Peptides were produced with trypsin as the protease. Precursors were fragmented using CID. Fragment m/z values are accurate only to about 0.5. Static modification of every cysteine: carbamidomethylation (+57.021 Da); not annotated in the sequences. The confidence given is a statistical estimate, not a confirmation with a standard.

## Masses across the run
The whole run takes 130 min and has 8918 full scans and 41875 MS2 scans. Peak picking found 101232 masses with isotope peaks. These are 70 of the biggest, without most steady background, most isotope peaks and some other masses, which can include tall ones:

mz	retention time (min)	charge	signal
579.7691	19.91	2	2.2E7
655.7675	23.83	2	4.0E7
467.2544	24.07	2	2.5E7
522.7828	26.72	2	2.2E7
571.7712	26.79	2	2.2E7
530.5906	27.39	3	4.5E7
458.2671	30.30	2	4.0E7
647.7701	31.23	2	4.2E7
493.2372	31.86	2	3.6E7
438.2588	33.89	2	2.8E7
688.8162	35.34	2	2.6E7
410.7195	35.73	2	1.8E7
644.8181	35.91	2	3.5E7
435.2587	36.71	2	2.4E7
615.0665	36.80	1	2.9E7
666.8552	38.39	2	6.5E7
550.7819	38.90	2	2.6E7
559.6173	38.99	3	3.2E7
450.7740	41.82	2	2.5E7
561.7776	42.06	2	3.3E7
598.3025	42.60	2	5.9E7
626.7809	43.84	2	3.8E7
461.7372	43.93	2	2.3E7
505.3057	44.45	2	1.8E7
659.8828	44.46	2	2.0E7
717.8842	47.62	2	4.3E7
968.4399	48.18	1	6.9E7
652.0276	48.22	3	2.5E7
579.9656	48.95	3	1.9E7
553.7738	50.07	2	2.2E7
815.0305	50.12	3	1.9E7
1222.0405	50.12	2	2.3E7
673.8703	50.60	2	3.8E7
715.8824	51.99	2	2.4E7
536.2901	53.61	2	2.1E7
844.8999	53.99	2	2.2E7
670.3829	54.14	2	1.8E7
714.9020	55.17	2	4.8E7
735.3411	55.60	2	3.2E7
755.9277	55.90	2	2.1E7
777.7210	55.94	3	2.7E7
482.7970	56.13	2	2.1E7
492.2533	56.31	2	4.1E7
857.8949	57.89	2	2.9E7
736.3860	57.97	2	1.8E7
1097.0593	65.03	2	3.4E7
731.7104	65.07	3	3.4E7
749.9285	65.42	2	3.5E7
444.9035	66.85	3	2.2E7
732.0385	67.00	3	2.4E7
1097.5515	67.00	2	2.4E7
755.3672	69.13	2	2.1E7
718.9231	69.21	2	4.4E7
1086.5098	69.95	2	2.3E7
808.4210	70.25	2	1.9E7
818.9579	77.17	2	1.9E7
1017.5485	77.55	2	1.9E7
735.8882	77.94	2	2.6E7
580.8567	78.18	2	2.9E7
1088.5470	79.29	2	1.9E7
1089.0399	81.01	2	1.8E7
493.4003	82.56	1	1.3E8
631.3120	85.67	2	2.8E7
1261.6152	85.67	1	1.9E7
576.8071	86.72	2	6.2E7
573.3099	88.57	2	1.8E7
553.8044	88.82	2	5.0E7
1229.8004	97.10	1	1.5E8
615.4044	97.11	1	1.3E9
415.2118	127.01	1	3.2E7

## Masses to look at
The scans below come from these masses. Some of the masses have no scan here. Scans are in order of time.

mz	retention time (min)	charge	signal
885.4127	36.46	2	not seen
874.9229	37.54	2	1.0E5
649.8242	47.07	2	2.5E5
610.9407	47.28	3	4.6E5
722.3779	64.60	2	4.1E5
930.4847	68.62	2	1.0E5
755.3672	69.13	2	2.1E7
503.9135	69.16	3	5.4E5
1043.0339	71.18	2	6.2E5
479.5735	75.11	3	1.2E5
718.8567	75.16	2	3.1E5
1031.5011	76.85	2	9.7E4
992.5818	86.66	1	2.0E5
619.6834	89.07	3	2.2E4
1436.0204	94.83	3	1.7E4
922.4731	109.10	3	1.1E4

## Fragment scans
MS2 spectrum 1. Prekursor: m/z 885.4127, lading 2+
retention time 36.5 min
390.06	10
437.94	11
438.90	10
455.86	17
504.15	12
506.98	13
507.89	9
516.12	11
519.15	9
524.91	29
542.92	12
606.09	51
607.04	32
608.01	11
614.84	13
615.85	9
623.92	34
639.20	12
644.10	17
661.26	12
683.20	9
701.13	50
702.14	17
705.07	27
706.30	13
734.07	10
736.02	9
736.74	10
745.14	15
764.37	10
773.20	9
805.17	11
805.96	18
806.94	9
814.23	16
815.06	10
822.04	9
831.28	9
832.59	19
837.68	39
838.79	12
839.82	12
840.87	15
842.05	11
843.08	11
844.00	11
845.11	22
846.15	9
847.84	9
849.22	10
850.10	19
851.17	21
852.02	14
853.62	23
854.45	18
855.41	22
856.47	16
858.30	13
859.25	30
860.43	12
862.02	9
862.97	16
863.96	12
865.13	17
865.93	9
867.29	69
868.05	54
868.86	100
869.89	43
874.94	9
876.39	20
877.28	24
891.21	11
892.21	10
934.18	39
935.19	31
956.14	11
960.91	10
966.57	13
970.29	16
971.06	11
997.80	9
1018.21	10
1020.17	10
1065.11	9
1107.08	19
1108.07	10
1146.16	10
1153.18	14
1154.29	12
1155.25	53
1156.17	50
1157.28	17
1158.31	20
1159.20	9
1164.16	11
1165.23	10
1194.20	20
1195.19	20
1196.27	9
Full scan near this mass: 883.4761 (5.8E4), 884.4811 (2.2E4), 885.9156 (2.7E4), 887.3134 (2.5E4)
Fragment assignments: 390.06 -> y4; 519.15 -> y5; 606.09 -> y6; 705.07 -> y7; 876.39 -> prec-H2O(2+); 891.21 -> y9; 1020.17 -> y10; 1194.20 -> y12
Putative IDs:
* AATANFSSESVVSEGGEK 0.90

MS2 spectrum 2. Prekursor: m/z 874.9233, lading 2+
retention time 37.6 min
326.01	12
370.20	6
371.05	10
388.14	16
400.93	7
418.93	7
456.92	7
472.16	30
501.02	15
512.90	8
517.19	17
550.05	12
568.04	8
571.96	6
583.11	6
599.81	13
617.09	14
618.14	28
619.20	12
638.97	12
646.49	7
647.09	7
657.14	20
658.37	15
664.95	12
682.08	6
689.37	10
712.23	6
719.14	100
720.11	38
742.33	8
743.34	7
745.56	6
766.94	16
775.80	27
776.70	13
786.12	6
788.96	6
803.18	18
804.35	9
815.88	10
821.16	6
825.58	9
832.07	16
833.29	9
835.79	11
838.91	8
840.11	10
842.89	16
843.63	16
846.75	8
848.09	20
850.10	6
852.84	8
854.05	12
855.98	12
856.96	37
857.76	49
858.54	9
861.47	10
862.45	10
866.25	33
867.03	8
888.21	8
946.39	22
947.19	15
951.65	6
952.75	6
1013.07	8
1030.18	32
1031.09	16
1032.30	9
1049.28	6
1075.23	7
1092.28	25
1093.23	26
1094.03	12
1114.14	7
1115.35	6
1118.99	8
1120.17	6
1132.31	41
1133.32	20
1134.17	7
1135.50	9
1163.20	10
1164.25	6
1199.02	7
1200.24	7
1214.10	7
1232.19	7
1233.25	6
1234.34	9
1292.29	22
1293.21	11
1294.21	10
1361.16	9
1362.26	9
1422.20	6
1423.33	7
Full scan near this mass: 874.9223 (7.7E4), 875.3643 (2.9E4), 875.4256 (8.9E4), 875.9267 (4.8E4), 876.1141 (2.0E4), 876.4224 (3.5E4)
Fragment assignments: 371.05 -> y3-NH3; 388.14 -> y3; 456.92 -> b4; 517.19 -> y4; 617.09 -> b5; 618.14 -> y5; 619.20 -> y5 iso1; 719.14 -> y6; 720.11 -> y6 iso1; 775.80 -> y13(2+); 803.18 -> b7; 804.35 -> b7 iso1; 946.39 -> y8; 947.19 -> y8 iso1; 1030.18 -> b9; 1031.09 -> b9 iso1; 1075.23 -> y9; 1132.31 -> y10; 1133.32 -> y10 iso1; 1232.19 -> b11; 1233.25 -> b11 iso1; 1292.29 -> y11; 1293.21 -> y11 iso1
Putative IDs:
* VVEECGENITTEQLK 0.99

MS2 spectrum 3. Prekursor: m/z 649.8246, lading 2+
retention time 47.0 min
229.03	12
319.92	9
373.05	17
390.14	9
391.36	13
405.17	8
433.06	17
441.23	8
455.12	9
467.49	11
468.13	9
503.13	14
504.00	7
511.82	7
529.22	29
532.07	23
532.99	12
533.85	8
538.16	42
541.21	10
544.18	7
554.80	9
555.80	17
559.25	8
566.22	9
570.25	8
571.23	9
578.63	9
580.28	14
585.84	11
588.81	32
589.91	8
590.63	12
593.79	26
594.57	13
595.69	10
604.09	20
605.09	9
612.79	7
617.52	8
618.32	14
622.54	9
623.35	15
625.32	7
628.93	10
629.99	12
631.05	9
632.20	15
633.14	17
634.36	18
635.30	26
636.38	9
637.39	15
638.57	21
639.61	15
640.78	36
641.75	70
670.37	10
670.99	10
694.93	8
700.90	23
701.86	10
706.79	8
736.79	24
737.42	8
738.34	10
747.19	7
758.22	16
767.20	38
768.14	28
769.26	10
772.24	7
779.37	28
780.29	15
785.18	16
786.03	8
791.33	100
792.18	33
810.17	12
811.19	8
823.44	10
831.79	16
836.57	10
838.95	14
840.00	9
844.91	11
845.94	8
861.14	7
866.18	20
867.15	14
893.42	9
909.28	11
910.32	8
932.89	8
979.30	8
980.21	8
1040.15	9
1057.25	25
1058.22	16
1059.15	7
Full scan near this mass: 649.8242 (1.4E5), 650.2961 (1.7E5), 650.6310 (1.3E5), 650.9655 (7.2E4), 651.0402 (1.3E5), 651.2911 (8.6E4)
Fragment assignments: 319.92 -> b3; 390.14 -> y3; 433.06 -> b4; 503.13 -> y4; 532.07 -> b5; 604.09 -> y5; 605.09 -> y5 iso1; 640.78 -> prec-H2O(2+); 641.75 -> prec-NH3(2+); 694.93 -> b6; 767.20 -> y6; 866.18 -> y7; 867.15 -> y7 iso1; 909.28 -> b8; 979.30 -> y8
Putative IDs:
* M(+15.99)GDIVYTLTNR 0.99

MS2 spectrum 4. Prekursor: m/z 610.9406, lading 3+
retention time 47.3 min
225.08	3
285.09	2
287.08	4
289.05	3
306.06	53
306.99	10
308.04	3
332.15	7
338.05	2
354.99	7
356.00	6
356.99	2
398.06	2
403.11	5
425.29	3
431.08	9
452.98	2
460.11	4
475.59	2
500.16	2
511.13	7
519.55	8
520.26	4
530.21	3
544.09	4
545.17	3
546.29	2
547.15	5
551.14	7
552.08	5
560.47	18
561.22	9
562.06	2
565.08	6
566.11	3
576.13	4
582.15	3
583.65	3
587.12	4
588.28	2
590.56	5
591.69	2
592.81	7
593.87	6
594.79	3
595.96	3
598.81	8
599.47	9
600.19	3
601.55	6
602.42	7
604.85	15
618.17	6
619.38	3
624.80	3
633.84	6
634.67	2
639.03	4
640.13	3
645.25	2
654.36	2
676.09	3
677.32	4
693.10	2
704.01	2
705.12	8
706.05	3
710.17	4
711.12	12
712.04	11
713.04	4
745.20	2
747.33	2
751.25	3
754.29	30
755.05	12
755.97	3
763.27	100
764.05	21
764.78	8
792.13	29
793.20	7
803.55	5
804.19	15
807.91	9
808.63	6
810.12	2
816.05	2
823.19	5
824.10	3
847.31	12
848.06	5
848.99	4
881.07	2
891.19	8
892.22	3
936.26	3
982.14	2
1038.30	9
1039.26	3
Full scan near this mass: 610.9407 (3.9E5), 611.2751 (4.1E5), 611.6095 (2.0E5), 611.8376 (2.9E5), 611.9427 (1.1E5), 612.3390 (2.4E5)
Fragment assignments: 306.06 -> y2; 338.05 -> b3; 560.47 -> b10(2+) or y10(2+); 565.08 -> y5; 566.11 -> y5 iso1; 604.85 -> prec-H2O(3+); 711.12 -> b6; 754.29 -> b14-H2O(2+); 763.27 -> b14(2+); 792.13 -> b7-H2O; 793.20 -> b7-H2O iso1; 804.19 -> y14(2+); 847.31 -> y15(2+)
Putative IDs:
* HSLEEDVATHFSGDMR 0.99

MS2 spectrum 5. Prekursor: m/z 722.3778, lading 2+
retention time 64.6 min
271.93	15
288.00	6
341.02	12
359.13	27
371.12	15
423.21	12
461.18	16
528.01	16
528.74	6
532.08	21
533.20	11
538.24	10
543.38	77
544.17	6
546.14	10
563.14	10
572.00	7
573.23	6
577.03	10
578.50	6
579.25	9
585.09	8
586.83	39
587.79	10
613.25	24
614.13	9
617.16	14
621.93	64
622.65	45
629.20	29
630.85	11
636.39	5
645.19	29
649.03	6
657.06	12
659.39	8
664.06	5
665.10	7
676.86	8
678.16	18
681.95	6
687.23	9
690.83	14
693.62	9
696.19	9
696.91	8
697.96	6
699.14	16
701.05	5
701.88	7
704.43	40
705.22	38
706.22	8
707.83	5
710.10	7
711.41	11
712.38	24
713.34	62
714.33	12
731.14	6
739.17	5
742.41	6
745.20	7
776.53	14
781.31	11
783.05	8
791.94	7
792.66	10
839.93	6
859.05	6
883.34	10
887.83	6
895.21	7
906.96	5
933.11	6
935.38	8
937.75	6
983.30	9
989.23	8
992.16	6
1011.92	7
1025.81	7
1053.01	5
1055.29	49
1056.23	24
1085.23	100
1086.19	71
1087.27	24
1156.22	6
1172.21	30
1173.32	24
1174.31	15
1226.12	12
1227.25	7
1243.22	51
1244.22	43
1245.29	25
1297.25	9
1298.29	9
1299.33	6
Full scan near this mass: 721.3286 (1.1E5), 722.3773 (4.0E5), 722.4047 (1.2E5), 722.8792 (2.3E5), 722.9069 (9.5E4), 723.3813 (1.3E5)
Fragment assignments: 271.93 -> b3; 341.02 -> b4-H2O; 359.13 -> b4; 461.18 -> y4; 532.08 -> y5; 543.38 -> y10(2+); 585.09 -> b6; 586.83 -> y11(2+); 621.93 -> y12(2+); 645.19 -> y6; 681.95 -> b7-H2O; 713.34 -> prec-H2O(2+); 983.30 -> b10; 1085.23 -> y10; 1086.19 -> y10 iso1; 1172.21 -> y11; 1173.32 -> y11 iso1; 1243.22 -> y12; 1244.22 -> y12 iso1; 1297.25 -> b13; 1298.29 -> b13 iso1
Putative IDs:
* TVASPEDVIAGWAK 0.99

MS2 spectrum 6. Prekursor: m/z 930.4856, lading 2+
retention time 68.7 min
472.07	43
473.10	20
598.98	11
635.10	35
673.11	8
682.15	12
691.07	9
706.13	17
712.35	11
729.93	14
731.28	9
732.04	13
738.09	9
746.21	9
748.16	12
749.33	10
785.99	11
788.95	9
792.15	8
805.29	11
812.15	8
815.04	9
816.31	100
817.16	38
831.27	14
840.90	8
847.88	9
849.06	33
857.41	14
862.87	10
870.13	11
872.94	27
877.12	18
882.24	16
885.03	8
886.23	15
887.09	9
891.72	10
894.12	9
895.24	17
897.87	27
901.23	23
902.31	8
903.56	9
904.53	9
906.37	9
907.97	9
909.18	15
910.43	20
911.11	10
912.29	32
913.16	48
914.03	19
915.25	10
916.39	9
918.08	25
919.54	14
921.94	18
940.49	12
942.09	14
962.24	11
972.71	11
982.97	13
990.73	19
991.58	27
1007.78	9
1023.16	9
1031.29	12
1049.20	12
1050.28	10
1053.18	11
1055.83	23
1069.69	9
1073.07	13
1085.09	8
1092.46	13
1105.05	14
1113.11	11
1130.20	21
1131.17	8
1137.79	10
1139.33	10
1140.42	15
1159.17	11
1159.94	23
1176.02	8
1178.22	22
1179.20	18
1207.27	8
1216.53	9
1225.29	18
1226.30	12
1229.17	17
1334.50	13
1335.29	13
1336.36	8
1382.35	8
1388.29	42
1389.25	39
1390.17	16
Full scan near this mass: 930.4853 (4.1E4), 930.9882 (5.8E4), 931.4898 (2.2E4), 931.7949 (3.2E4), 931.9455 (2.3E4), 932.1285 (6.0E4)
Fragment assignments: 472.07 -> y4; 635.10 -> y5; 682.15 -> b7; 748.16 -> y6; 816.31 -> y15(2+); 877.12 -> y7; 882.24 -> b9; 1049.20 -> y9; 1050.28 -> y9 iso1; 1178.22 -> y10; 1179.20 -> y10 iso1; 1207.27 -> b12-H2O; 1225.29 -> b12; 1226.30 -> b12 iso1; 1334.50 -> y12; 1388.29 -> b13; 1389.25 -> b13 iso1
Putative IDs:
* IDPSLGVEATELYPDIK 0.99

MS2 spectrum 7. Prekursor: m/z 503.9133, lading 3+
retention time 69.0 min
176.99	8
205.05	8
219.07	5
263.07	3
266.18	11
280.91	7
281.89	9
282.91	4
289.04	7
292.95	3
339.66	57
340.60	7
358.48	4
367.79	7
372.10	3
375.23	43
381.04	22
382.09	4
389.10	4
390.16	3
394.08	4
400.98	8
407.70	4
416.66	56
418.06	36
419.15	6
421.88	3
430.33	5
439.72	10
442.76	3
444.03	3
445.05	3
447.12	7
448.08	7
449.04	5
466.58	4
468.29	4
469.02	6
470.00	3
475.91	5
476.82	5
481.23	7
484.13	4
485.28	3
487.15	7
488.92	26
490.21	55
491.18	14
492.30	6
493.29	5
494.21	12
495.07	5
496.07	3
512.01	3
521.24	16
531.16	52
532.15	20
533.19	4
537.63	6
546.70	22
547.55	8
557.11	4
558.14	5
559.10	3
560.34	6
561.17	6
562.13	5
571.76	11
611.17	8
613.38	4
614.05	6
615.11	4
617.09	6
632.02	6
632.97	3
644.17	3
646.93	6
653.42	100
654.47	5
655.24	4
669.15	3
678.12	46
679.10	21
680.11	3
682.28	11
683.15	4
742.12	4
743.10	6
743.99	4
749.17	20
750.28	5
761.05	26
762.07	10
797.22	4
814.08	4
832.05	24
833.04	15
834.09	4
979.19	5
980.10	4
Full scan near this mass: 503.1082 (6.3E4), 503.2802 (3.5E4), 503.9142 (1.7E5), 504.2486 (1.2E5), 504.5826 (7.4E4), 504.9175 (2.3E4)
Fragment assignments: 266.18 -> y5(2+); 289.04 -> y3; 339.66 -> y6(2+); 375.23 -> y7(2+); 381.04 -> b6(2+); 400.98 -> y4-NH3; 416.66 -> b7(2+); 418.06 -> y4; 419.15 -> y4 iso1; 439.72 -> y8(2+); 469.02 -> b4; 490.21 -> b8(2+); 521.24 -> y9(2+); 531.16 -> y5; 532.15 -> y5 iso1; 546.70 -> b9(2+); 571.76 -> y10(2+); 614.05 -> b5-H2O; 632.02 -> b5; 632.97 -> b5 iso1; 653.42 -> y11(2+); 678.12 -> y6; 679.10 -> y6 iso1; 682.28 -> b12(2+); 749.17 -> y7; 750.28 -> y7 iso1; 761.05 -> b6; 762.07 -> b6 iso1; 832.05 -> b7; 833.04 -> b7 iso1; 979.19 -> b8; 980.10 -> b8 iso1
Putative IDs:
* GFYTYEAFIEAAK 0.99

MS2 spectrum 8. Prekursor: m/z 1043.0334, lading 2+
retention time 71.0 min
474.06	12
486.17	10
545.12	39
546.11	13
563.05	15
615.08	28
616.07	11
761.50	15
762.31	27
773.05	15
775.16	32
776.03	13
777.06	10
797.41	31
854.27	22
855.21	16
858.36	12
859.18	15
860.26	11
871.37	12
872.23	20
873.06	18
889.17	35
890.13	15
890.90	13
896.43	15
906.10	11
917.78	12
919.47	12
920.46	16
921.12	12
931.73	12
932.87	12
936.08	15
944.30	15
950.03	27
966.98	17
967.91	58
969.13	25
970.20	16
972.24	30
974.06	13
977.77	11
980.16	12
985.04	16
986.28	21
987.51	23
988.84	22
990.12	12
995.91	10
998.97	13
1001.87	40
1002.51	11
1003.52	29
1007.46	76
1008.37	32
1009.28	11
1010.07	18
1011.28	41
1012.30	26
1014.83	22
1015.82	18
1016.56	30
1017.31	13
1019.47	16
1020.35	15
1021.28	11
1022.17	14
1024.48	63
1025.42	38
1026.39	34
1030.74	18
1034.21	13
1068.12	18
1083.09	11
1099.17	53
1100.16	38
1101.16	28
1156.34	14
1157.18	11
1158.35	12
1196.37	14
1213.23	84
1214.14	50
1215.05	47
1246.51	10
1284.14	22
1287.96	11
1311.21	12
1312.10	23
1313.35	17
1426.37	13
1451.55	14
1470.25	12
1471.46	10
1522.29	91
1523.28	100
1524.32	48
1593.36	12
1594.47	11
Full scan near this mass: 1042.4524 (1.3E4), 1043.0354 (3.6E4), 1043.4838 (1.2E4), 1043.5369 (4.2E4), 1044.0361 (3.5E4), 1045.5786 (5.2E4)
Fragment assignments: 474.06 -> b5-H2O; 545.12 -> b6-H2O; 546.11 -> b6-H2O iso1; 563.05 -> b6; 615.08 -> y5; 616.07 -> y5 iso1; 773.05 -> b8; 775.16 -> y6; 776.03 -> y6 iso1; 797.41 -> y14(2+); 854.27 -> b9-H2O; 872.23 -> b9; 889.17 -> y7; 890.13 -> y7 iso1; 986.28 -> b10; 1099.17 -> y9; 1100.16 -> y9 iso1; 1196.37 -> b12 or y10-NH3; 1213.23 -> y10; 1214.14 -> y10 iso1; 1522.29 -> y13; 1523.28 -> y13 iso1
Putative IDs:
* SVSAFAPIVNPINCPWGQK 0.99

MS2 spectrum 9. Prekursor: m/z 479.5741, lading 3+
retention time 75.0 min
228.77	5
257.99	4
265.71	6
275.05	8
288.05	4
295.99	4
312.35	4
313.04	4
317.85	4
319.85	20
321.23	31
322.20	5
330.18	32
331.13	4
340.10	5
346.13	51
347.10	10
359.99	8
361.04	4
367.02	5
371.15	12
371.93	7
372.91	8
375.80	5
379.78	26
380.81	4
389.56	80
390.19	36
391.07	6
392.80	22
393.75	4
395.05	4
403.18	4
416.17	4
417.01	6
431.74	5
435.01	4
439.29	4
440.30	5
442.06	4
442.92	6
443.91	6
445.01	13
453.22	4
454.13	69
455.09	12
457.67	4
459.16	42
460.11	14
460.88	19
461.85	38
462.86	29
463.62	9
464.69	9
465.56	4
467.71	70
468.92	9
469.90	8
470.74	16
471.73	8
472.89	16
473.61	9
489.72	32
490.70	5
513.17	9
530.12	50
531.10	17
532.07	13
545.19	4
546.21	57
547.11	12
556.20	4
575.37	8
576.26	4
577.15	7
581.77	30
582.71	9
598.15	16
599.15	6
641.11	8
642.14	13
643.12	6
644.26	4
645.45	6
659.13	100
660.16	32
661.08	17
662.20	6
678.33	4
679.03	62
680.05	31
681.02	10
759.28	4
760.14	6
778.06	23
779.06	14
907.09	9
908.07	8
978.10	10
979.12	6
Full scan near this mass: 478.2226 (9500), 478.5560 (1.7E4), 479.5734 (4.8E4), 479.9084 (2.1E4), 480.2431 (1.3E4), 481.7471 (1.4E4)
Fragment assignments: 275.05 -> y2; 288.05 -> b2; 330.18 -> y6(2+); 346.13 -> y3; 379.78 -> y7(2+); 389.56 -> b6(2+); 453.22 -> y8(2+); 454.13 -> b7(2+); 459.16 -> y4; 460.11 -> y4 iso1; 473.61 -> prec-H2O(3+); 489.72 -> b8(2+); 513.17 -> y5-NH3; 530.12 -> y5; 531.10 -> y5 iso1; 546.21 -> b9(2+); 581.77 -> b10(2+); 659.13 -> y6; 660.16 -> y6 iso1; 679.03 -> b5; 680.05 -> b5 iso1; 778.06 -> b6; 779.06 -> b6 iso1; 907.09 -> b7; 978.10 -> b8; 979.12 -> b8 iso1
Putative IDs:
* TWDEFVEALAQK 0.99

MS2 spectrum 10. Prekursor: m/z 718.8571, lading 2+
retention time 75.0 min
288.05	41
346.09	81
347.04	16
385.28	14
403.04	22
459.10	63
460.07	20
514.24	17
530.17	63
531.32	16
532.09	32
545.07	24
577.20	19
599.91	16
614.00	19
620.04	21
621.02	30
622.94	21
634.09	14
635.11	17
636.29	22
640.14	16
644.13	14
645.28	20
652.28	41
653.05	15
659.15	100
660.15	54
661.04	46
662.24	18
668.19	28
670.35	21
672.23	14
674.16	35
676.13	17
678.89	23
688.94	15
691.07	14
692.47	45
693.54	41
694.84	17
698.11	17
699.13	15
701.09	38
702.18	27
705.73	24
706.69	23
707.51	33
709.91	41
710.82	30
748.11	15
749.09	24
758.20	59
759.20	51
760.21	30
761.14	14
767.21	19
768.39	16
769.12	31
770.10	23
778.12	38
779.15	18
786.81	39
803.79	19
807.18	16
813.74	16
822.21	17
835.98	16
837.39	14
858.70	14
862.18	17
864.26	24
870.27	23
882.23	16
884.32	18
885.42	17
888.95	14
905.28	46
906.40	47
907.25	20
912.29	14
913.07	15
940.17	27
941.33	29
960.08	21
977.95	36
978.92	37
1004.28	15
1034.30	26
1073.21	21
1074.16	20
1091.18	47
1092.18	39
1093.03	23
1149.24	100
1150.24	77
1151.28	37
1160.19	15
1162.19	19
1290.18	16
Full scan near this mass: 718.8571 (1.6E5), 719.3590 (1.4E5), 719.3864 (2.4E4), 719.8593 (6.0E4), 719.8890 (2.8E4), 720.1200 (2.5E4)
Same neutral mass as scan 9, at another charge and at about the same time. Recurring here: that scan's b2, b5, b6, y3, y4, y5 and y6.
Fragment assignments: 288.05 -> b2; 346.09 -> y3; 403.04 -> b3; 459.10 -> y4; 460.07 -> y4 iso1; 530.17 -> y5; 531.32 -> y5 iso1; 532.09 -> b4; 659.15 -> y6; 660.15 -> y6 iso1; 668.19 -> y11(2+); 678.89 -> b5; 709.91 -> prec-H2O(2+); 758.20 -> y7; 778.12 -> b6; 779.15 -> b6 iso1; 905.28 -> y8; 1034.30 -> y9; 1073.21 -> b9-H2O; 1091.18 -> b9; 1092.18 -> b9 iso1; 1149.24 -> y10; 1150.24 -> y10 iso1; 1162.19 -> b10
Putative IDs:
* TWDEFVEALAQK 0.99

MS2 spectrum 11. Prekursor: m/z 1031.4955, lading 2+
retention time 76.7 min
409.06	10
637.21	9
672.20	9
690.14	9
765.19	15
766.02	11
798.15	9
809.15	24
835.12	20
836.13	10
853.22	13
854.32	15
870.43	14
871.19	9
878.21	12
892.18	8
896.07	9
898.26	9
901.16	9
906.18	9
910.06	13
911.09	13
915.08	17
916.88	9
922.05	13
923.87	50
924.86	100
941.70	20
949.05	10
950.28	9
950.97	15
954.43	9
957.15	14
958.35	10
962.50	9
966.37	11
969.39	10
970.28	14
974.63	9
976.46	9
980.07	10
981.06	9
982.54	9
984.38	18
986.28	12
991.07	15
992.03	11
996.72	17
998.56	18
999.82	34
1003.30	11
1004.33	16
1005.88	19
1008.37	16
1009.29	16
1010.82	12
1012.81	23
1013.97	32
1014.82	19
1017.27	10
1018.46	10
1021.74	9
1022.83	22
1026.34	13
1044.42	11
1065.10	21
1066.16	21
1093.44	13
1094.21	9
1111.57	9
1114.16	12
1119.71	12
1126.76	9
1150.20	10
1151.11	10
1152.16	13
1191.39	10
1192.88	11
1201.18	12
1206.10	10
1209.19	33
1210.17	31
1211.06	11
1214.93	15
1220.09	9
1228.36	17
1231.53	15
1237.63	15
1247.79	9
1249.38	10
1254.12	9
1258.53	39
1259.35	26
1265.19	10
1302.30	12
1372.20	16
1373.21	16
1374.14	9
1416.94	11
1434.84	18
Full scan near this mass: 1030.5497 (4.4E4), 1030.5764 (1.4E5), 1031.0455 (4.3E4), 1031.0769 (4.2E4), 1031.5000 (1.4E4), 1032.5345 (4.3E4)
Fragment assignments: 409.06 -> y3; 672.20 -> b7-H2O; 690.14 -> b7; 765.19 -> y6; 835.12 -> b8-H2O; 836.13 -> b8-H2O iso1; 853.22 -> b8; 892.18 -> b9-H2O; 910.06 -> b9; 950.97 -> y8; 1065.10 -> y9; 1150.20 -> b12-H2O; 1152.16 -> y10; 1209.19 -> y11; 1210.17 -> y11 iso1; 1372.20 -> y12; 1373.21 -> y12 iso1
Putative IDs:
* GALLYTAYGSNGQ(+0.98)WGLFDK 0.55
* GALLYTAYGSN(+0.98)GQWGLFDK 0.40

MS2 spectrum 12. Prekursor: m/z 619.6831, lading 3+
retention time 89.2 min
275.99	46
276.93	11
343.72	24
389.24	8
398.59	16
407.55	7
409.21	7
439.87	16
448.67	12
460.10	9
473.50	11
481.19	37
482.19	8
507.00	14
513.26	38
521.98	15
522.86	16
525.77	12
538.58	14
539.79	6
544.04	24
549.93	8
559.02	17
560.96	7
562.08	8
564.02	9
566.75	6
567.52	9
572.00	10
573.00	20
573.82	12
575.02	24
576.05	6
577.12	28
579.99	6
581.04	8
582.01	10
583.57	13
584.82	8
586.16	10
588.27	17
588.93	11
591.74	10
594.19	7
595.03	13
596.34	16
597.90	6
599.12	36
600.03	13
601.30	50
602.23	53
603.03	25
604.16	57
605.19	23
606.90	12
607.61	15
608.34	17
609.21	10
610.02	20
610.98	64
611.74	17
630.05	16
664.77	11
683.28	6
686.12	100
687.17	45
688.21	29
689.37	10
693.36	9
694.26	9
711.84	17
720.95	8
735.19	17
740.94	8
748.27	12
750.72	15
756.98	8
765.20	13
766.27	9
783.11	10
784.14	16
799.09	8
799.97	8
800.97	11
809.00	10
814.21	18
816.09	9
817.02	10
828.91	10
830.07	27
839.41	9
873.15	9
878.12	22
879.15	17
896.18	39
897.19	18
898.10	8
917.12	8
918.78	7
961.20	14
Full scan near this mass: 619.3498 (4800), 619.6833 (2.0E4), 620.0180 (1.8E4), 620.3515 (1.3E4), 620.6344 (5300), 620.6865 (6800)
Fragment assignments: 407.55 -> y7(2+); 448.67 -> b8(2+); 481.19 -> y8(2+); 513.26 -> b9-H2O(2+); 581.04 -> b5-H2O; 586.16 -> b10(2+); 599.12 -> b5; 600.03 -> b5 iso1; 686.12 -> y6; 687.17 -> y6 iso1; 765.20 -> b7-H2O; 783.11 -> b7; 799.09 -> b14(2+); 814.21 -> y7; 896.18 -> b8; 897.19 -> b8 iso1; 961.20 -> y8
Putative IDs:
* EPPQFIALFQPMVVLK 0.99

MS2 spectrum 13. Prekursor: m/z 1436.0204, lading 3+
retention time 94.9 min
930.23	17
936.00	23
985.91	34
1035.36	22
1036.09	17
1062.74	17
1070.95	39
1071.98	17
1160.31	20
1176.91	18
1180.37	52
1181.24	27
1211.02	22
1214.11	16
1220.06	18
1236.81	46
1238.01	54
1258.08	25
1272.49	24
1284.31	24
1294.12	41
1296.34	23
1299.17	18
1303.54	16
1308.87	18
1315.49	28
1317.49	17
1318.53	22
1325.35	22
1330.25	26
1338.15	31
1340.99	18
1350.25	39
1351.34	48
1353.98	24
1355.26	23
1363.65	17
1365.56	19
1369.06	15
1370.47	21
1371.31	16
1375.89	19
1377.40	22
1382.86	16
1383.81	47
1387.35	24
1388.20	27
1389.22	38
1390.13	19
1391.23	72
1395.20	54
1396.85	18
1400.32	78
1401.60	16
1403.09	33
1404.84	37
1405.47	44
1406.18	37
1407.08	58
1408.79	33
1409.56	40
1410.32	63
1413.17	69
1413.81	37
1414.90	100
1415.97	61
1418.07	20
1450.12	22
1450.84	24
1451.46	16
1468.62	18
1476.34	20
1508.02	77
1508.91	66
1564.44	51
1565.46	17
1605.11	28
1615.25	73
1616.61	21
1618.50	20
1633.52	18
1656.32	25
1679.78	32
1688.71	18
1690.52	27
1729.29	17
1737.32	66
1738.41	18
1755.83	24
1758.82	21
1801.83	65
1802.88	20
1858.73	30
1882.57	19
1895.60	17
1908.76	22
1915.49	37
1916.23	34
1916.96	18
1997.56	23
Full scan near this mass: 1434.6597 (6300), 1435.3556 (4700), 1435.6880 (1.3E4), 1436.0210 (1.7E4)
Fragment assignments: 1070.95 -> y20(2+); 1180.37 -> y22(2+); 1238.01 -> y23(2+); 1272.49 -> b11-H2O; 1294.12 -> y24(2+); 1405.47 -> b12; 1408.79 -> b25(2+); 1450.84 -> y27(2+); 1615.25 -> y30(2+); 1679.78 -> y31(2+); 1688.71 -> b30(2+); 1737.32 -> y32(2+); 1755.83 -> y16; 1801.83 -> y33(2+); 1858.73 -> y34(2+); 1916.23 -> y35(2+)
Putative IDs:
* M(+15.99)DVIDLEDETIDAEILN(+0.98)SMAVTNEHFQTALGQSNPSALR at M+1 0.30
* M(+15.99)DVIDLEDETIDAEILNSMAVTNEHFQTALGQSNPSALR at M+2 0.25
* M(+15.99)DVIDLEDETIDAEILNSMAVTNEHFQTALGQSN(+0.98)PSALR at M+1 0.20
* M(+15.99)DVIDLEDETIDAEILNSMAVTN(+0.98)EHFQTALGQSNPSALR at M+1 0.10

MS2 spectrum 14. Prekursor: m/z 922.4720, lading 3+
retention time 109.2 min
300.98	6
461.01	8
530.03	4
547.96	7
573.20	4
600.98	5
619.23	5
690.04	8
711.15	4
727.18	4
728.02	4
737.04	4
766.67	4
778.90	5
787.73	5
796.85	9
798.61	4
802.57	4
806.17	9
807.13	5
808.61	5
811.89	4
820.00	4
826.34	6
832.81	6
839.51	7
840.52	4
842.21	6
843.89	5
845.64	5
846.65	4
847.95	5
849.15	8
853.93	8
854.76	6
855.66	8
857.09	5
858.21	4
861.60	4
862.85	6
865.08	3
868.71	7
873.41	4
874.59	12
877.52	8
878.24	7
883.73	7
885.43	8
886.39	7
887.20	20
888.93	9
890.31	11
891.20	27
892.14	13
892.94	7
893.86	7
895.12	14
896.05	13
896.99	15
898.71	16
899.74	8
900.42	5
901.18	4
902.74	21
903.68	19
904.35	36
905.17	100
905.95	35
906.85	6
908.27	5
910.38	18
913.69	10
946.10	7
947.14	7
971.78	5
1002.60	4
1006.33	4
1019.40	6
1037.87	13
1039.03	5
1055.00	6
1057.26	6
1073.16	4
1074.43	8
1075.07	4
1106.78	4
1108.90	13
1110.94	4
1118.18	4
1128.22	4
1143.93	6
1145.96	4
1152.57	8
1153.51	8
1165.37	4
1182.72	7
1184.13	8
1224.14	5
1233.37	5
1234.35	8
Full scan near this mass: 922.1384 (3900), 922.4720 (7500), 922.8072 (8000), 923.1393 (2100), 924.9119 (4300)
Fragment assignments: nothing assigned
Putative IDs: no reliable match

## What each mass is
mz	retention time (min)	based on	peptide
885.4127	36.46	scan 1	AATANFSSESVVSEGGEK
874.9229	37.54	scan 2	VVEECGENITTEQLK
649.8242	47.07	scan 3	M(+15.99)GDIVYTLTNR
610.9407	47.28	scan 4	HSLEEDVATHFSGDMR
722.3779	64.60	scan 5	TVASPEDVIAGWAK
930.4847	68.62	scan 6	IDPSLGVEATELYPDIK
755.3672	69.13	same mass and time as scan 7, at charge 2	GFYTYEAFIEAAK
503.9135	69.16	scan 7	GFYTYEAFIEAAK
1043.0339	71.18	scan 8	SVSAFAPIVNPINCPWGQK
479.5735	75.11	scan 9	TWDEFVEALAQK
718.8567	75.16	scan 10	TWDEFVEALAQK
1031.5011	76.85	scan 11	GALLYTAYGSNGQ(+0.98)WGLFDK (site uncertain)
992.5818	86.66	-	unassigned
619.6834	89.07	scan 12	EPPQFIALFQPMVVLK
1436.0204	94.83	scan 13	M(+15.99)DVIDLEDETIDAEILN(+0.98)SMAVTNEHFQTALGQSNPSALR at M+1 (uncertain)
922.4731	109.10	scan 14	unassigned